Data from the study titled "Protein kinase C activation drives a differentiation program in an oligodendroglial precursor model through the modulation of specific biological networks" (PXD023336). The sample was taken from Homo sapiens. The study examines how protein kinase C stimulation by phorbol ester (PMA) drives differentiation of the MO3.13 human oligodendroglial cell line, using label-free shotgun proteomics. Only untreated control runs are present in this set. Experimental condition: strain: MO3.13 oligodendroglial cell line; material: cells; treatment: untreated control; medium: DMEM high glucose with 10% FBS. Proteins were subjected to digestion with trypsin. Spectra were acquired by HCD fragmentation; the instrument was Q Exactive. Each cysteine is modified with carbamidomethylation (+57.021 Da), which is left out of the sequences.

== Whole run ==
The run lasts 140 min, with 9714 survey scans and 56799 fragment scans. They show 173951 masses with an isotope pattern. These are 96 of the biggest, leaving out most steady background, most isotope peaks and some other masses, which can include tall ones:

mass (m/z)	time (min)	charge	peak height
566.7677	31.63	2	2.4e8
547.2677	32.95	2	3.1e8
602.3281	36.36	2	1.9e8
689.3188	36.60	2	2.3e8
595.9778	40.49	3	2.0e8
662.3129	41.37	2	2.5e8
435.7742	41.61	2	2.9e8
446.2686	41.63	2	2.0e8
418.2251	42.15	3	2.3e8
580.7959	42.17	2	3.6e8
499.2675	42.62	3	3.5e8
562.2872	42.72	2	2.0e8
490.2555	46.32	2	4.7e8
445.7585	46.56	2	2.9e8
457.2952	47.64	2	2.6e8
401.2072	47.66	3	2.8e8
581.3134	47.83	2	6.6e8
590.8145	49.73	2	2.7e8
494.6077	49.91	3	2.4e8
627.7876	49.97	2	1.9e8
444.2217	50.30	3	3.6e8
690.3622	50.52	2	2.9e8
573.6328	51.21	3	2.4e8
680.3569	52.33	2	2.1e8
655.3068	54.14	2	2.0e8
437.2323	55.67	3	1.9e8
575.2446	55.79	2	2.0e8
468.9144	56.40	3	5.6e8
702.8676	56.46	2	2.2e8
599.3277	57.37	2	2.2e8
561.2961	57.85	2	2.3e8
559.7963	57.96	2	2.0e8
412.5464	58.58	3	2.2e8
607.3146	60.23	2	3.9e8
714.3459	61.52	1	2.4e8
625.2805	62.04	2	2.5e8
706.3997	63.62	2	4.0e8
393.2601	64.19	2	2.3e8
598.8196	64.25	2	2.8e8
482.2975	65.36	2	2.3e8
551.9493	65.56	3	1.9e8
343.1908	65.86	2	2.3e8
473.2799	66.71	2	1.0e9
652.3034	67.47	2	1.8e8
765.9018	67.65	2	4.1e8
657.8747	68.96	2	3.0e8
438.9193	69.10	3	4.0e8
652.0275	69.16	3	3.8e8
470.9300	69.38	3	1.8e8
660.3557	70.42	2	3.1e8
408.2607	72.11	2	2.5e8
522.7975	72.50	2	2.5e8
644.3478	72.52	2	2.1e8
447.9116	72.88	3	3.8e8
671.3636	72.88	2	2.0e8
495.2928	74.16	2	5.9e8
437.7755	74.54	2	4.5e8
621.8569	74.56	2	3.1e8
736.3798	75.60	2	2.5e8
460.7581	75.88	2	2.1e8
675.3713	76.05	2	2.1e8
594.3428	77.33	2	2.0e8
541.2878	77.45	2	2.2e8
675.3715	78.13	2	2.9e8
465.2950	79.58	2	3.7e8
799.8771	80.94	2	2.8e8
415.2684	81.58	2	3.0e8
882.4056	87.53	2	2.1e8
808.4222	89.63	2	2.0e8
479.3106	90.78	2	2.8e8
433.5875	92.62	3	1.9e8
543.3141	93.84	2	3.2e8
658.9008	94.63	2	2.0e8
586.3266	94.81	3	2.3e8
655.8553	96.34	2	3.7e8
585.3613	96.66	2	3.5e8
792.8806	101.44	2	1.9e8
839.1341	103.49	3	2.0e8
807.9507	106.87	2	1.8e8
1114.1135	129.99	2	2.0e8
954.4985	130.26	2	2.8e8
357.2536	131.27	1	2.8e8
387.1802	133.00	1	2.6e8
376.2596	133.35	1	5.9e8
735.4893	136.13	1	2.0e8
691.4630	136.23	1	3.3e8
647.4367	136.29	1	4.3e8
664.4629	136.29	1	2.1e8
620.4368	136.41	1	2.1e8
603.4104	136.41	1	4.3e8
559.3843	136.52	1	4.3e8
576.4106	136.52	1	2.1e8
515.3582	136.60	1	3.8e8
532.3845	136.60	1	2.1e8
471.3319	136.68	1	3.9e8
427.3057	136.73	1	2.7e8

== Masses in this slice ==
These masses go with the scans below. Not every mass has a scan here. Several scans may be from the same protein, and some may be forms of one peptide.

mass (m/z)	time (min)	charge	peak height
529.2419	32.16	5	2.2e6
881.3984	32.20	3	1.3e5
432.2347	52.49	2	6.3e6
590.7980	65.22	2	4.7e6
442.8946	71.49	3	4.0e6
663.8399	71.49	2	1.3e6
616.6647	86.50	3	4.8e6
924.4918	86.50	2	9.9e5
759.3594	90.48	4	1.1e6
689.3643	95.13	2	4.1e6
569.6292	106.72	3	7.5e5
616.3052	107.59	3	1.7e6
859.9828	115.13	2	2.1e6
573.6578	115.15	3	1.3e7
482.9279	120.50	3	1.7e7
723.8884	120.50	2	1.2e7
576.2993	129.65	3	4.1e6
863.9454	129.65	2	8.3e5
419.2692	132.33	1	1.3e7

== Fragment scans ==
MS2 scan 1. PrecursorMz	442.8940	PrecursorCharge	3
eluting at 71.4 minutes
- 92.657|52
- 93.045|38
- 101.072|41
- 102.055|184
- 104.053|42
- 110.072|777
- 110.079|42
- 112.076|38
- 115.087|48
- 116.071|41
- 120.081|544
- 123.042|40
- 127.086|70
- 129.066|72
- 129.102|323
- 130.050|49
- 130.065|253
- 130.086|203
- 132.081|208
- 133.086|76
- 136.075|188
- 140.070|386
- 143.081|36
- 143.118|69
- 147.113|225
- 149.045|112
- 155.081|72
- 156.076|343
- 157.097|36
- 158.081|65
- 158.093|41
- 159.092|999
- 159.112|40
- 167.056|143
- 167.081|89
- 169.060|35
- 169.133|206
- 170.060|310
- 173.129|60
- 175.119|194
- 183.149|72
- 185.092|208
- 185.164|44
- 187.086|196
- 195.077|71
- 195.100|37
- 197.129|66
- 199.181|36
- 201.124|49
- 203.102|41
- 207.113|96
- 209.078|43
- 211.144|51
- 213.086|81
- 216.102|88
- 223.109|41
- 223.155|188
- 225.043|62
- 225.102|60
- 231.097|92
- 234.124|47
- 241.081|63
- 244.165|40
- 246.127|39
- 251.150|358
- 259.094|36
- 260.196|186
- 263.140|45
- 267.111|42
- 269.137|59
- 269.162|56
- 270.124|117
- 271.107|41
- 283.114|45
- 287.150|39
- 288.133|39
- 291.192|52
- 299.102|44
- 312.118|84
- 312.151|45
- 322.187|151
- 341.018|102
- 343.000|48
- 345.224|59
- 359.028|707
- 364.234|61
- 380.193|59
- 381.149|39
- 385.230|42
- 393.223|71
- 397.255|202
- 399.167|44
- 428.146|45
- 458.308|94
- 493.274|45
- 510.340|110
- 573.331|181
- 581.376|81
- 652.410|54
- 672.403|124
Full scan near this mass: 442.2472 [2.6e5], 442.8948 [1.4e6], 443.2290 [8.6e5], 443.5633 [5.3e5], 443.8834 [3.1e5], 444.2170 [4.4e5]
Assignment: ETWEEAALHLK
How sure: very strong
Alternatives: none
From: Nucleotide triphosphate diphosphatase NUDT15 (NUDT15, Q9NV35)
Fragment annotation:
102.06,a1
110.07,imm H
129.10,y1-H2O
130.09,y1-NH3
147.11,y1
159.09,imm W
203.10,a2
213.09,b2-H2O
231.10,b2
260.20,y2
291.19,y5(2+)
322.19,internal ALH
364.23,internal LHL
393.22,internal AALH
397.26,y3
399.17,b3-H2O
510.34,y4
581.38,y5
652.41,y6

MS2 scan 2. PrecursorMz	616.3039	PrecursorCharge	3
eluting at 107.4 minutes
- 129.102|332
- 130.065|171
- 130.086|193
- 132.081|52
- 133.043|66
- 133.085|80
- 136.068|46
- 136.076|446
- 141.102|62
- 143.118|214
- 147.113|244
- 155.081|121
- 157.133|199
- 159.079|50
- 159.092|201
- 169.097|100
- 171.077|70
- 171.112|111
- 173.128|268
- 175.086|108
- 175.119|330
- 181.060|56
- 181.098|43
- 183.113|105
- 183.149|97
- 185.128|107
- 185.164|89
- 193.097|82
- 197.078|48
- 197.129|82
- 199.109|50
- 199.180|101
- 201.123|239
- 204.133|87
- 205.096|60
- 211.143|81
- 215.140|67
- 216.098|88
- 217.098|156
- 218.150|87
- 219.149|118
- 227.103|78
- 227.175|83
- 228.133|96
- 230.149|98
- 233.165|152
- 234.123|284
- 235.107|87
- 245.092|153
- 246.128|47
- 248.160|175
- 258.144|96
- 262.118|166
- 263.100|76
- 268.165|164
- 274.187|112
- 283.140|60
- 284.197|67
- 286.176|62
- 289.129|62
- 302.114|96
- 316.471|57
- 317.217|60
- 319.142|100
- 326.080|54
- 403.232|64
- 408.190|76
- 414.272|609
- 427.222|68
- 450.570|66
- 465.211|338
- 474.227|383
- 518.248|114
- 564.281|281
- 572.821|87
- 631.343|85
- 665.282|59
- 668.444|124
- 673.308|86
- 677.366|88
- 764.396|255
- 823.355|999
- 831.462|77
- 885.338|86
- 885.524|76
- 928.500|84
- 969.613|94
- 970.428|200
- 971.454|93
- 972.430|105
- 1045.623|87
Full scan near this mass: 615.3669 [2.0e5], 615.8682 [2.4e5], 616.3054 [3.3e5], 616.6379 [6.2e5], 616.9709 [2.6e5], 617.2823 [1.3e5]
Assignment: RTTDFSDFLSIVGCTK
How sure: very strong
Alternatives: none
From: Cysteine and histidine-rich domain-containing protein 1 (CHORDC1, Q9UHD1)
Fragment annotation:
129.10,y1-H2O
130.09,y1-NH3
133.04,imm C(cam)
147.11,y1
230.15,y2-H2O
248.16,y2
408.19,y3
465.21,y4
474.23,b4
564.28,y5
677.37,y6
764.40,y7
823.36,b7
970.43,b8

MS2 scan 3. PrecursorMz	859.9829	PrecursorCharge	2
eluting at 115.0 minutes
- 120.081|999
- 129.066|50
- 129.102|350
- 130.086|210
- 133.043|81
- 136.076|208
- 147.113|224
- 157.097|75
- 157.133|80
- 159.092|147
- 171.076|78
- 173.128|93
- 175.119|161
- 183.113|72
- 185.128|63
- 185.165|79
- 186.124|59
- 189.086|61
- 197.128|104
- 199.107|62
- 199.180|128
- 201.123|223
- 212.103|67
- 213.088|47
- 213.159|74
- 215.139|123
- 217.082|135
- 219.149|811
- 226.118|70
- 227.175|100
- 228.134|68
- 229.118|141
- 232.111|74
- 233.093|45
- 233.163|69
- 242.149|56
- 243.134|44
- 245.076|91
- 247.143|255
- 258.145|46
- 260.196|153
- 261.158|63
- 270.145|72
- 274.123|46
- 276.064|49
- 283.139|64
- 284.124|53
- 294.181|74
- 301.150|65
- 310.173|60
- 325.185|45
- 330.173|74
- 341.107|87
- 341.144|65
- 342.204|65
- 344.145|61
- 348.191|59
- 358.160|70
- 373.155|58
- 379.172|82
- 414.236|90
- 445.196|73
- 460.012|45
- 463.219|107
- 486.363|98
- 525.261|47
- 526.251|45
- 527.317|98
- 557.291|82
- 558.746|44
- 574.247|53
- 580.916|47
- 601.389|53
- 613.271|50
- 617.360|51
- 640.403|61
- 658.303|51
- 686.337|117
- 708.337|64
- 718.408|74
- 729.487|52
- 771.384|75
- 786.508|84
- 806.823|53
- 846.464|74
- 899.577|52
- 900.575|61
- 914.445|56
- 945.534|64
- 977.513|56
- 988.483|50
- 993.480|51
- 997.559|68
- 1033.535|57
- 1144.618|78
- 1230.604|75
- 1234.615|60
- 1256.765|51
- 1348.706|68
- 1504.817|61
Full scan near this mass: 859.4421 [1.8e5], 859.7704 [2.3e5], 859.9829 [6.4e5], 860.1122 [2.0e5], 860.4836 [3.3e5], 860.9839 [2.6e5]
Assignment: FVTDIDELGKDLLLK
How sure: very strong
Alternatives: none
From: Cyclin-dependent kinase 6 (CDK6, Q00534)
Fragment annotation:
120.08,imm F
129.10,y1-H2O
130.09,y1-NH3
147.11,y1
219.15,a2
247.14,b2
260.20,y2
301.15,internal GKD
342.20,internal DLL
344.15,internal DID
348.19,b3
358.16,internal IDE
414.24,internal LGKD
463.22,b4
486.36,y4
601.39,y5
729.49,y6
786.51,y7

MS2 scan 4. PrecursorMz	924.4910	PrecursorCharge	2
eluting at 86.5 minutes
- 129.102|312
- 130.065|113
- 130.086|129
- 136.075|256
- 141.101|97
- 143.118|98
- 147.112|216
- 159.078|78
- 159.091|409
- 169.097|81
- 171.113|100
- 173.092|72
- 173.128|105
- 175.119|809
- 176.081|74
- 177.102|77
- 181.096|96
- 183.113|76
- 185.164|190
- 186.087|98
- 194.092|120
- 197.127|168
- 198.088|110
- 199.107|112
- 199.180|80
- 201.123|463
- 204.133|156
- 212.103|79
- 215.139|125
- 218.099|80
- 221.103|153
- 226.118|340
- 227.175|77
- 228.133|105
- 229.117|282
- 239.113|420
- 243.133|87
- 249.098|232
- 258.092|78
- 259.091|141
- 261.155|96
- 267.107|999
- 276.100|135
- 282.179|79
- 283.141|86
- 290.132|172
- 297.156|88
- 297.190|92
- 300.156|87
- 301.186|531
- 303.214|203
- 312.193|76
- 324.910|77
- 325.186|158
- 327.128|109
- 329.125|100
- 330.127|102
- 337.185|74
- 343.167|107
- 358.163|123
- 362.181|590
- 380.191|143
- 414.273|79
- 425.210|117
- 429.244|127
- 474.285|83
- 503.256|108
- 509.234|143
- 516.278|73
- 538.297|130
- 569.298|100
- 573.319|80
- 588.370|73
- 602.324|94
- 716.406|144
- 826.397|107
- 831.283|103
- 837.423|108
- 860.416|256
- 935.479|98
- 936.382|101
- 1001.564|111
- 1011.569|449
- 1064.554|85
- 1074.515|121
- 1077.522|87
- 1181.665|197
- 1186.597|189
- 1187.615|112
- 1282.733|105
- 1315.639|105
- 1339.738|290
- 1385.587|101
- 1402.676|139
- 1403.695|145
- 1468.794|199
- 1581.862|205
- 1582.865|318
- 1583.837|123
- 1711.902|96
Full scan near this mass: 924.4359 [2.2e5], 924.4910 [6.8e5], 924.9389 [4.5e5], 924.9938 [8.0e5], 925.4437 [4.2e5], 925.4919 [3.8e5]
Assignment: HEIEGTGLPQAQLLWR
How sure: very strong
Alternatives: none
From: Protein Niban 2 (NIBAN2, Q96TA1)
Fragment annotation:
159.09,imm W
175.12,y1
239.11,a2
249.10,b2-H2O
267.11,b2
297.16,internal PQA
300.16,internal IEG
362.18,b3-H2O
380.19,b3
425.21,internal PQAQ
474.29,y3
509.23,b4
538.30,internal PQAQL
837.42,b8
1011.57,y8
1181.67,y10
1282.73,y11
1339.74,y12
1468.79,y13
1581.86,y14
1582.87,y14 13C
Probable co-eluting peptide: WMQSELNVEEVVNDR, charge 2, m/z 924.43; its peaks: y4 503.26, y5 602.32, y10 1186.60, y11 1315.64, y12 1402.68

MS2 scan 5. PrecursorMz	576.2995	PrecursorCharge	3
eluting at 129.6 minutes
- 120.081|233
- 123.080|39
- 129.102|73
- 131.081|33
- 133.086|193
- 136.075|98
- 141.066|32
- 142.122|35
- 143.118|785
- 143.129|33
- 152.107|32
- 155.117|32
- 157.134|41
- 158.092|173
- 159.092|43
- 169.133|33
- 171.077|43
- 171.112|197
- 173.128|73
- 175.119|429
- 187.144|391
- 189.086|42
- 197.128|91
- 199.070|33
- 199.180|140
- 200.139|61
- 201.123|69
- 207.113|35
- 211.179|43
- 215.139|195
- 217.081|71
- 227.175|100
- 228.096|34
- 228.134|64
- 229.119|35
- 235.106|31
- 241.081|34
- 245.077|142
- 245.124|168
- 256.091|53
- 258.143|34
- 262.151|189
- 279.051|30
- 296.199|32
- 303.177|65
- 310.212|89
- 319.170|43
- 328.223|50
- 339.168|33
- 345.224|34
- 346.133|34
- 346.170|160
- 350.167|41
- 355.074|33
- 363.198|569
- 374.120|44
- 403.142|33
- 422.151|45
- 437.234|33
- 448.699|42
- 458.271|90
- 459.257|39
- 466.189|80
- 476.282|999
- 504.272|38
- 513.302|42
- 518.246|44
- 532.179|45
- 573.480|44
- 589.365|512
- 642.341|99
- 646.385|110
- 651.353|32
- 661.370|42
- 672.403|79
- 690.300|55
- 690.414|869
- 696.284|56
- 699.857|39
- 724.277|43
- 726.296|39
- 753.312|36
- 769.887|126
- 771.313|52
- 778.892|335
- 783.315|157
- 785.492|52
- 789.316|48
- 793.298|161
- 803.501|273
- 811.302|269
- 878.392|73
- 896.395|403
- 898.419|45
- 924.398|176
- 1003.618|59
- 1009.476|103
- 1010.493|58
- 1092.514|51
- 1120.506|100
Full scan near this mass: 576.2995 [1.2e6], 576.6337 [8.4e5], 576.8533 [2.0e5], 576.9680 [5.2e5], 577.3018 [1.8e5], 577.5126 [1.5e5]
Assignment: GLGTDEESILTLLTSR with a sodium ion in place of a proton (+21.982 Da); the site is not settled
How sure: strong
Alternatives: none
From: Annexin A5 (ANXA5, P08758)
Fragment annotation:
143.12,a2
158.09,y1-NH3
171.08,internal TS-H2O
171.11,b2
173.13,internal SI-CO
175.12,y1
187.14,internal LT-CO
189.09,internal TS
197.13,internal LT-H2O
199.07,internal TD-H2O
199.18,internal IL-CO
200.14,a3
201.12,internal SI
215.14,internal LT
217.08,internal TD
227.18,internal IL
228.13,b3
245.12,y2-NH3
262.15,y2
310.21,internal ILT-H2O
328.22,internal ILT
346.17,y3-NH3
363.20,y3
458.27,y4-H2O
459.26,y4-NH3
476.28,y4
589.37,y5
642.34,y11(2+)
672.40,y6-H2O
690.41,y6
696.28,a7
699.86,y12(2+)
724.28,b7
769.89,y14-H2O(2+)
778.89,y14(2+)
783.32,a8
785.49,y7-H2O
793.30,b8-H2O
803.50,y7
811.30,b8
896.40,a9
924.40,b9
1003.62,y9
1120.51,b11-H2O

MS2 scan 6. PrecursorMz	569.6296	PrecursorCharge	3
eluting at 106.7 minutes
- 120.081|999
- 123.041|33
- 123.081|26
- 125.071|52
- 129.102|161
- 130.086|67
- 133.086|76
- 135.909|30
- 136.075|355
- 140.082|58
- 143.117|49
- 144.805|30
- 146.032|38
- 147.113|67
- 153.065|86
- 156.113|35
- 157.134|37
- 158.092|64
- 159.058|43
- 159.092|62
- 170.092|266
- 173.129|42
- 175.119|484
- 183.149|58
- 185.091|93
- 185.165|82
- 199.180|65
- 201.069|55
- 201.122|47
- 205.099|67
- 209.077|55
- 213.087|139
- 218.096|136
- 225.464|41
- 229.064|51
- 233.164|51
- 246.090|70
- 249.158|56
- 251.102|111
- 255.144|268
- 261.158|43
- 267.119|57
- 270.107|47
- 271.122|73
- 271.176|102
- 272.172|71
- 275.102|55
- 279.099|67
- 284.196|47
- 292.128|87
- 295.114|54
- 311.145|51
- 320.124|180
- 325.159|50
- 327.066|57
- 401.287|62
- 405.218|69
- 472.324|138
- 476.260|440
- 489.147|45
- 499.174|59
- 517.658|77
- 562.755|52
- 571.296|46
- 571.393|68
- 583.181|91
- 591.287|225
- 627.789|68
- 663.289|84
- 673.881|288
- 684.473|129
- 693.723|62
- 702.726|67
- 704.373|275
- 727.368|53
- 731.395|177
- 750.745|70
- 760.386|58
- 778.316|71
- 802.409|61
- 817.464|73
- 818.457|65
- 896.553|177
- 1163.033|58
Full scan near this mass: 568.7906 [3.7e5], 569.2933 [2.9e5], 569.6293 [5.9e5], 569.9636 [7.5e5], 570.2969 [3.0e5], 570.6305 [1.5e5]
Assignment: NMDYMRPDIVALLR
How sure: very strong
Alternatives: none
From: Unconventional myosin-IXb (MYO9B, Q13459)
Fragment annotation:
136.08,imm Y
158.09,y1-NH3
175.12,y1
218.10,a2
229.06,b2-NH3
246.09,b2
271.18,y2-NH3
284.20,internal IVA
401.29,y3
472.32,y4
571.39,y5
673.88,y11(2+)
684.47,y6
731.40,y12(2+)
896.55,y8

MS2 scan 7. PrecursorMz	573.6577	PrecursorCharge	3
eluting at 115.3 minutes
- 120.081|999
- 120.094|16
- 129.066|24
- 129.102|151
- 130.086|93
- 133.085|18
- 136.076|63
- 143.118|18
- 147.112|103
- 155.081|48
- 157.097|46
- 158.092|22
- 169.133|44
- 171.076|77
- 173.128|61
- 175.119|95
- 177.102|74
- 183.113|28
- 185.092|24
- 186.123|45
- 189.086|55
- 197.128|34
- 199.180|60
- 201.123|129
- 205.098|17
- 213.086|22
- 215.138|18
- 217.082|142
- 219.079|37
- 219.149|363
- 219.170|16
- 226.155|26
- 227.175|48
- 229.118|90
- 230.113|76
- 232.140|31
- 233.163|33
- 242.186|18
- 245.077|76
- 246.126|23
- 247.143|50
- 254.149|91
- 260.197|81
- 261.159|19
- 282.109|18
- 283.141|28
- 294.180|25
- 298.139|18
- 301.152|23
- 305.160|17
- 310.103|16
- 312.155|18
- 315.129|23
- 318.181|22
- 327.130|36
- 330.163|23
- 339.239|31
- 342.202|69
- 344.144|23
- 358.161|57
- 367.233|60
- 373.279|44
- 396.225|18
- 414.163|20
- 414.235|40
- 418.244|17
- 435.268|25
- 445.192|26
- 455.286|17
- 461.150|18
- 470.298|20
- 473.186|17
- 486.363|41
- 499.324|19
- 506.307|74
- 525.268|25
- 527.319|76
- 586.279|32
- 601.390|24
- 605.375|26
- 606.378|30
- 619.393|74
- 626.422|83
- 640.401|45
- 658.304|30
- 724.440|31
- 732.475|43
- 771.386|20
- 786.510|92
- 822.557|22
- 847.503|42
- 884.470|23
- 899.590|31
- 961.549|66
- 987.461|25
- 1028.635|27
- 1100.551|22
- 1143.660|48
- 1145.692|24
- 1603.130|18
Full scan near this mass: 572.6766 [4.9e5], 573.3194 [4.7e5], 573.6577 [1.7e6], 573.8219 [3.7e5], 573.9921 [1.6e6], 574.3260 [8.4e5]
The same neutral mass as scan 3, in a different charge state and at about the same time. The peaks in common include scan 3's b2, y1, y2, y4, y5 and y7.
Assignment: FVTDIDELGKDLLLK
How sure: very strong
Alternatives: none
From: Cyclin-dependent kinase 6 (CDK6, Q00534)
Fragment annotation:
120.08,imm F
129.10,y1-H2O
130.09,y1-NH3
147.11,y1
219.15,a2
242.19,y2-H2O
247.14,b2
260.20,y2
301.15,internal GKD
312.16,internal TDI-H2O
330.16,internal TDI
342.20,internal DLL
344.14,internal DID
358.16,internal IDE
373.28,y3
414.24,internal LGKD
445.19,internal TDID
455.29,internal DLLL
470.30,internal KDLL
473.19,internal DIDE
486.36,y4
506.31,y9-NH3(2+)
601.39,y5
786.51,y7
899.59,y8
1028.64,y9
1100.55,b10-H2O
1143.66,y10

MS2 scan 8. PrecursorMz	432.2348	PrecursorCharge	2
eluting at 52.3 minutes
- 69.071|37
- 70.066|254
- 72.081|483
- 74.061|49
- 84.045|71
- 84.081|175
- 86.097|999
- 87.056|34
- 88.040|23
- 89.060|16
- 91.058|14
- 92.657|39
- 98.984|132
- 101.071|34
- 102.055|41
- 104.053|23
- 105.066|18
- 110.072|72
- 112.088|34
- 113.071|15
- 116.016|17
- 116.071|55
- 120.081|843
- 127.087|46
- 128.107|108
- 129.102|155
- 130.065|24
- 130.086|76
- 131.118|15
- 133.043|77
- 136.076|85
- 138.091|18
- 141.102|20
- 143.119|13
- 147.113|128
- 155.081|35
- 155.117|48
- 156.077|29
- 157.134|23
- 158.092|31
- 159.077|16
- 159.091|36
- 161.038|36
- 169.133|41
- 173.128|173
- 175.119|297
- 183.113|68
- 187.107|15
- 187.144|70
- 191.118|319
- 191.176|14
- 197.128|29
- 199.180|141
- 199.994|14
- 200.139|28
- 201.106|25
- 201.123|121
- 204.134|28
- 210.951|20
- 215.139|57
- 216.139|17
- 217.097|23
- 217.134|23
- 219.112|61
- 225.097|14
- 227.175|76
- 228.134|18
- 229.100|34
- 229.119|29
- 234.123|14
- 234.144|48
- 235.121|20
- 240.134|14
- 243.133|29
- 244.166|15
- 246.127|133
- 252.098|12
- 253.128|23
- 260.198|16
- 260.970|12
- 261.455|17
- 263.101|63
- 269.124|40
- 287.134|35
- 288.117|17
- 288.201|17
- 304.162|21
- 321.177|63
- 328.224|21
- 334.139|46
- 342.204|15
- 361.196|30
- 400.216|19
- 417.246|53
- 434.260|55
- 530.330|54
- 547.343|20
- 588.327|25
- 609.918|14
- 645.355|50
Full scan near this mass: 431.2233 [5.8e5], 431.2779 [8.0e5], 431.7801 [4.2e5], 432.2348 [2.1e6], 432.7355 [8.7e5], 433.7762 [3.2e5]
Assignment: AFDIIER
How sure: very strong
Alternatives: none
From: Nuclear pore complex protein Nup93 (NUP93, Q8N1F7)
Fragment annotation:
84.05,imm E-H2O
86.10,imm L/I
88.04,imm D
102.06,imm E
112.09,imm R-NH3
120.08,imm F
158.09,y1-NH3
175.12,y1
191.12,a2
219.11,b2
287.13,y2-NH3
304.16,y2
334.14,b3
342.20,internal DII
400.22,y3-NH3
417.25,y3
530.33,y4
645.36,y5

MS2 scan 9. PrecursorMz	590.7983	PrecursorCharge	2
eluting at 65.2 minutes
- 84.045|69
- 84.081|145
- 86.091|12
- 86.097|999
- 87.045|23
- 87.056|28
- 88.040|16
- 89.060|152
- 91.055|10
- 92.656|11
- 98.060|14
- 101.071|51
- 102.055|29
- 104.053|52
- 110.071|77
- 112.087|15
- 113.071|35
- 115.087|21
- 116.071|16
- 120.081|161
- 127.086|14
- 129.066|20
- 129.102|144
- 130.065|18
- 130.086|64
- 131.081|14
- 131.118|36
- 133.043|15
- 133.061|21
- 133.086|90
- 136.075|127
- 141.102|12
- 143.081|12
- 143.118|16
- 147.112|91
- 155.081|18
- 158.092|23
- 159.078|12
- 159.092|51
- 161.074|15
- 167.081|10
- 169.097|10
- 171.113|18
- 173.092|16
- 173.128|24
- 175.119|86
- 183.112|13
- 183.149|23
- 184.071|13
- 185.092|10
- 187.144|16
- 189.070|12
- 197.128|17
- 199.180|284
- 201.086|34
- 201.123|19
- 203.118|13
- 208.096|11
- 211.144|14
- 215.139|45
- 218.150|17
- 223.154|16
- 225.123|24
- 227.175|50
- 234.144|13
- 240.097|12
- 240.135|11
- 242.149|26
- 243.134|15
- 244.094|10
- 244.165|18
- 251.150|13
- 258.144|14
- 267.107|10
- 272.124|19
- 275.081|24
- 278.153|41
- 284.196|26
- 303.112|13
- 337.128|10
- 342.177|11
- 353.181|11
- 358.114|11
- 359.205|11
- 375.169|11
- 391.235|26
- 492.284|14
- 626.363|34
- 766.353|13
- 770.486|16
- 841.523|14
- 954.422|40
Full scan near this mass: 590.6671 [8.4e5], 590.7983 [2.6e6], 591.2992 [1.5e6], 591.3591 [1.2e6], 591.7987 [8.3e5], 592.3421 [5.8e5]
Assignment: LIGMNCTLMK
How sure: very strong
Alternatives: none
From: Ribonucleoside-diphosphate reductase subunit M2 (RRM2, P31350)
Fragment annotation:
84.08,imm K-NH3
86.10,imm L/I
87.06,imm N
104.05,imm M
129.10,y1-H2O
130.09,y1-NH3
133.04,imm C(cam)
143.12,internal IG-CO
147.11,y1
161.07,internal GM-CO
171.11,internal IG
187.14,internal TL-CO
189.07,internal GM
197.13,internal TL-H2O
199.18,a2
215.14,internal TL
227.18,b2
275.08,internal NC
278.15,y2
284.20,b3
303.11,internal GMN
375.17,y6-NH3(2+)
391.24,y3
492.28,y4
766.35,y6
954.42,y8

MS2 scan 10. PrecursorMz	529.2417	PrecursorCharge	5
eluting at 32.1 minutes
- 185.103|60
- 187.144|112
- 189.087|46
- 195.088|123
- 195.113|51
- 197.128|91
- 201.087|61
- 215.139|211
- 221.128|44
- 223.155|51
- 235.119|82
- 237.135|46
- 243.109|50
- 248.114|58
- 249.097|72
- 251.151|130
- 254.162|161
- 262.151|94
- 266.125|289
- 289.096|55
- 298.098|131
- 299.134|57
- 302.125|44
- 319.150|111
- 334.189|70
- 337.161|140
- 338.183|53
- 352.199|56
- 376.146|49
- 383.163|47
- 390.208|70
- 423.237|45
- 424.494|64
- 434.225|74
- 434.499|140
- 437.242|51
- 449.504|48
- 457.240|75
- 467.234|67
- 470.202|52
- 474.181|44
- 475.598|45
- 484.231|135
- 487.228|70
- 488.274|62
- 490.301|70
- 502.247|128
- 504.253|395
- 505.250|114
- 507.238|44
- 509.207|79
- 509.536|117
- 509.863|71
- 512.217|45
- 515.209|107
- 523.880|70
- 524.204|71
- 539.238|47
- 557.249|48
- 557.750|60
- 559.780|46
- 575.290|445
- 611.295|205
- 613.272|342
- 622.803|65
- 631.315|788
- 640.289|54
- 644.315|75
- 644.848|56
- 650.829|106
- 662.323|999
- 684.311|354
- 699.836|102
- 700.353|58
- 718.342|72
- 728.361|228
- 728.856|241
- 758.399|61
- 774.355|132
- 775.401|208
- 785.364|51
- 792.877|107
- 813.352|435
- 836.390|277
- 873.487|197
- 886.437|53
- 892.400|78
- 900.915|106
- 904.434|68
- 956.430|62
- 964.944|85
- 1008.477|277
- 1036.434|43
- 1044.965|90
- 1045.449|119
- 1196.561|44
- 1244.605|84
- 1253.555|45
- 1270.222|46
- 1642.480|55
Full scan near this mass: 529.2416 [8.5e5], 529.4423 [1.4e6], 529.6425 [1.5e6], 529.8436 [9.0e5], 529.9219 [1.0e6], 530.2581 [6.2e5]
Assignment: MATLHCQESEGHPRPHYSWYR
How sure: very strong
Alternatives: none
From: Junctional adhesion molecule C (JAM3, Q9BX67)
Fragment annotation:
334.19,internal TLH-H2O
338.18,y2
352.20,internal TLH
423.24,internal ATLH
474.18,internal QESE
488.27,internal HPRP
507.24,y3-NH3
539.24,internal LHCQ
611.30,y4
622.80,y9-NH3(2+)
631.32,y9(2+)
699.84,y10(2+)
728.36,y11(2+)
728.86,y11(2+) 13C
774.36,y5
792.88,y12(2+)
836.39,y13(2+)
892.40,y14-NH3(2+)
900.92,y14(2+)
956.43,y15-NH3(2+)
964.94,y15(2+)
1008.48,y7
1036.43,y16-NH3(2+)
1044.97,y16(2+)
1244.61,y9-NH3
Probable co-eluting peptide: HQAFEAELSANQSR, charge 3, m/z 529.92; its peaks: y2 262.15, b2 266.13, b3 337.16, y3 390.21, b4 484.23, y4 504.25, y5 575.29, b5 613.27, y6 662.32, b6 684.31, y7 775.40, b7 813.35

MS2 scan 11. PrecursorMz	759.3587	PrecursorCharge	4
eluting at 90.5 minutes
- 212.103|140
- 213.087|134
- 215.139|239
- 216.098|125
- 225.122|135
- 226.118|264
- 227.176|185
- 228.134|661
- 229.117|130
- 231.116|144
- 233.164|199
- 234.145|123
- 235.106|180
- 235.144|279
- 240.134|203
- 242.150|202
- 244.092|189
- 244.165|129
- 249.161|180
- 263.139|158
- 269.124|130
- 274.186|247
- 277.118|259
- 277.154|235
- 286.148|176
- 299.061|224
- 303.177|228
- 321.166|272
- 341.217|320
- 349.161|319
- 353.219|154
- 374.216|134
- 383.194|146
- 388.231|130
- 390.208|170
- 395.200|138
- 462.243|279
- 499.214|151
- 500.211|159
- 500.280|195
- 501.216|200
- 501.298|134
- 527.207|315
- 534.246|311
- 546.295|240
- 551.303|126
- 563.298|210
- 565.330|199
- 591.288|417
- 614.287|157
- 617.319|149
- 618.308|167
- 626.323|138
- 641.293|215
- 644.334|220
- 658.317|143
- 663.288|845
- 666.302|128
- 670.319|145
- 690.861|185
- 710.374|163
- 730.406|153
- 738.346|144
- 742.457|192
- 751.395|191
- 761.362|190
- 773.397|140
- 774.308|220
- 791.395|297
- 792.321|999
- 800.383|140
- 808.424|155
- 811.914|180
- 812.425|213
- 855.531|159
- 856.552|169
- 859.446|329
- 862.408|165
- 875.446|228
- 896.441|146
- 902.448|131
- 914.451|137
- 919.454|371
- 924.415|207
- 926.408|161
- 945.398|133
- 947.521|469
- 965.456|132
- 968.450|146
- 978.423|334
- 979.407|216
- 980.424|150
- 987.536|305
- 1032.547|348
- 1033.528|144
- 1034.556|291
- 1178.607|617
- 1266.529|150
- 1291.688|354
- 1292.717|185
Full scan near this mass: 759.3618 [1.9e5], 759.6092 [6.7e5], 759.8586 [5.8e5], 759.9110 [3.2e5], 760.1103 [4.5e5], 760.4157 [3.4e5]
Assignment: KGSVGAGSFQLPGGHLEFGETWEECAQR
How sure: strong
Alternatives: none
From: Nucleotide triphosphate diphosphatase NUDT15 (NUDT15, Q9NV35)
Fragment annotation:
212.10,internal PGG
216.10,internal AGS
228.13,internal VGA
286.15,y2-NH3
303.18,y2
349.16,internal PGGH
374.22,y3
462.24,internal PGGHL
500.28,b6
534.25,y4
591.29,internal PGGHLE
626.32,b8-H2O
644.33,b8
663.29,y5
690.86,b15(2+)
773.40,b9-H2O
774.31,y6-H2O
791.40,b9
792.32,y6
811.91,b17(2+)
902.45,b10-NH3
919.45,b10
978.42,y7
1032.55,b11

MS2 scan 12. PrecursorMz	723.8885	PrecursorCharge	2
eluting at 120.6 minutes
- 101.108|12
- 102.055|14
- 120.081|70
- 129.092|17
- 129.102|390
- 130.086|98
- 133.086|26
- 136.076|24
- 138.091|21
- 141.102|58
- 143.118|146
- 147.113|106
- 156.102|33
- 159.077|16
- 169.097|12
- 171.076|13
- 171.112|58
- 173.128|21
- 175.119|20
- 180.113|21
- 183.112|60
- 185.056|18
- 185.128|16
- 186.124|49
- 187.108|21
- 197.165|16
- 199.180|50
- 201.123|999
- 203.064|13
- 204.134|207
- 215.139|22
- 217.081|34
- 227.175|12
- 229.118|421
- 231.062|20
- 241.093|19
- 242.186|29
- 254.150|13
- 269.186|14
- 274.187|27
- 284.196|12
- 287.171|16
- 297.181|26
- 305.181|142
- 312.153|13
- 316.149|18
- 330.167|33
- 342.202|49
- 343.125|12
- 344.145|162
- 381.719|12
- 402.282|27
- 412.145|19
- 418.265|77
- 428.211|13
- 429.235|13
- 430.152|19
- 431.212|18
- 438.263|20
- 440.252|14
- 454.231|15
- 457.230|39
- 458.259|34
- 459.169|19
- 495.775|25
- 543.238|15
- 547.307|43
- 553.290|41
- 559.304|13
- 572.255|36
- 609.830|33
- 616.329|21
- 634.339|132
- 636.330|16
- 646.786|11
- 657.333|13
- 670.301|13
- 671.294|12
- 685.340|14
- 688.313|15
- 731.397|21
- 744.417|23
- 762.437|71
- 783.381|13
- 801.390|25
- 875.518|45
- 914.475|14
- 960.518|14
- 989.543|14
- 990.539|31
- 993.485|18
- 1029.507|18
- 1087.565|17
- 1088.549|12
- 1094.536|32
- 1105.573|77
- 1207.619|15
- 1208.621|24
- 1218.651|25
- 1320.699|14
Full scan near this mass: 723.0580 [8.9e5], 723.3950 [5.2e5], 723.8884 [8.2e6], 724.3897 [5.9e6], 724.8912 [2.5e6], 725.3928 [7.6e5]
Assignment: DLLDDLKSELTGK
How sure: very strong
Alternatives: none
From: Annexin A5 (ANXA5, P08758)
Fragment annotation:
101.11,imm K
102.06,imm E
129.10,y1-H2O
130.09,y1-NH3
147.11,y1
159.08,internal TG
186.12,y2-H2O
187.11,y2-NH3
199.18,internal LL-CO
201.12,a2
203.06,internal DD-CO
204.13,y2
215.14,internal LT
217.08,internal SE
227.18,internal LL
229.12,b2
231.06,internal DD
242.19,internal LK
287.17,y3-H2O
305.18,y3
312.15,internal SEL-H2O
330.17,internal SEL
342.20,b3
344.15,internal LDD
381.72,y7(2+)
418.27,y4
429.24,a4
431.21,internal SELT
438.26,y8(2+)
457.23,b4
458.26,internal LKSE
495.78,y9(2+)
547.31,y5
553.29,y10(2+)
572.26,b5
609.83,y11(2+)
616.33,y6-H2O
634.34,y6
685.34,b6
744.42,y7-H2O
762.44,y7
875.52,y8
990.54,y9
1029.51,b9
1087.57,y10-H2O
1088.55,y10-NH3
1105.57,y10
1218.65,y11

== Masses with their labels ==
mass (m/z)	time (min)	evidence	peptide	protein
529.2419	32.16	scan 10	MATLHCQESEGHPRPHYSWYR	JAM3
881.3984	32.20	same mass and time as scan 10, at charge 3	MATLHCQESEGHPRPHYSWYR	JAM3
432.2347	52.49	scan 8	AFDIIER	NUP93
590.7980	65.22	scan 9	LIGMNCTLMK	RRM2
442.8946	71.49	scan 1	ETWEEAALHLK	NUDT15
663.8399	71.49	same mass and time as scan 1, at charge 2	ETWEEAALHLK	NUDT15
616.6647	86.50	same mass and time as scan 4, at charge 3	HEIEGTGLPQAQLLWR	NIBAN2
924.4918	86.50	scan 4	HEIEGTGLPQAQLLWR	NIBAN2
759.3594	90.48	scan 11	KGSVGAGSFQLPGGHLEFGETWEECAQR	NUDT15
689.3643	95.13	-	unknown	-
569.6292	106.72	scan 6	NMDYMRPDIVALLR	MYO9B
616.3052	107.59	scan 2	RTTDFSDFLSIVGCTK	CHORDC1
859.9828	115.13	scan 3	FVTDIDELGKDLLLK	CDK6
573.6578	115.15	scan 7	FVTDIDELGKDLLLK	CDK6
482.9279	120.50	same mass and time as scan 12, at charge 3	DLLDDLKSELTGK	ANXA5
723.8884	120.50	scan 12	DLLDDLKSELTGK	ANXA5
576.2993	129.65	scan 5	GLGTDEESILTLLTSR, carrying a sodium ion in place of a proton (+21.982 Da) at an undetermined site	ANXA5
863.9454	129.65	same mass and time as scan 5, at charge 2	GLGTDEESILTLLTSR, carrying a sodium ion in place of a proton (+21.982 Da) at an undetermined site	ANXA5
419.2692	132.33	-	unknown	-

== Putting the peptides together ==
- Scans 1 and 11: 2 peptides of Nucleotide triphosphate diphosphatase NUDT15 (NUDT15, Q9NV35). These scans cover residues 35-73 of its 164 residues.
- Scans 5 and 12: 2 peptides of Annexin A5 (ANXA5, P08758). These scans cover residues 30-45 and 64-76 of its 320 residues.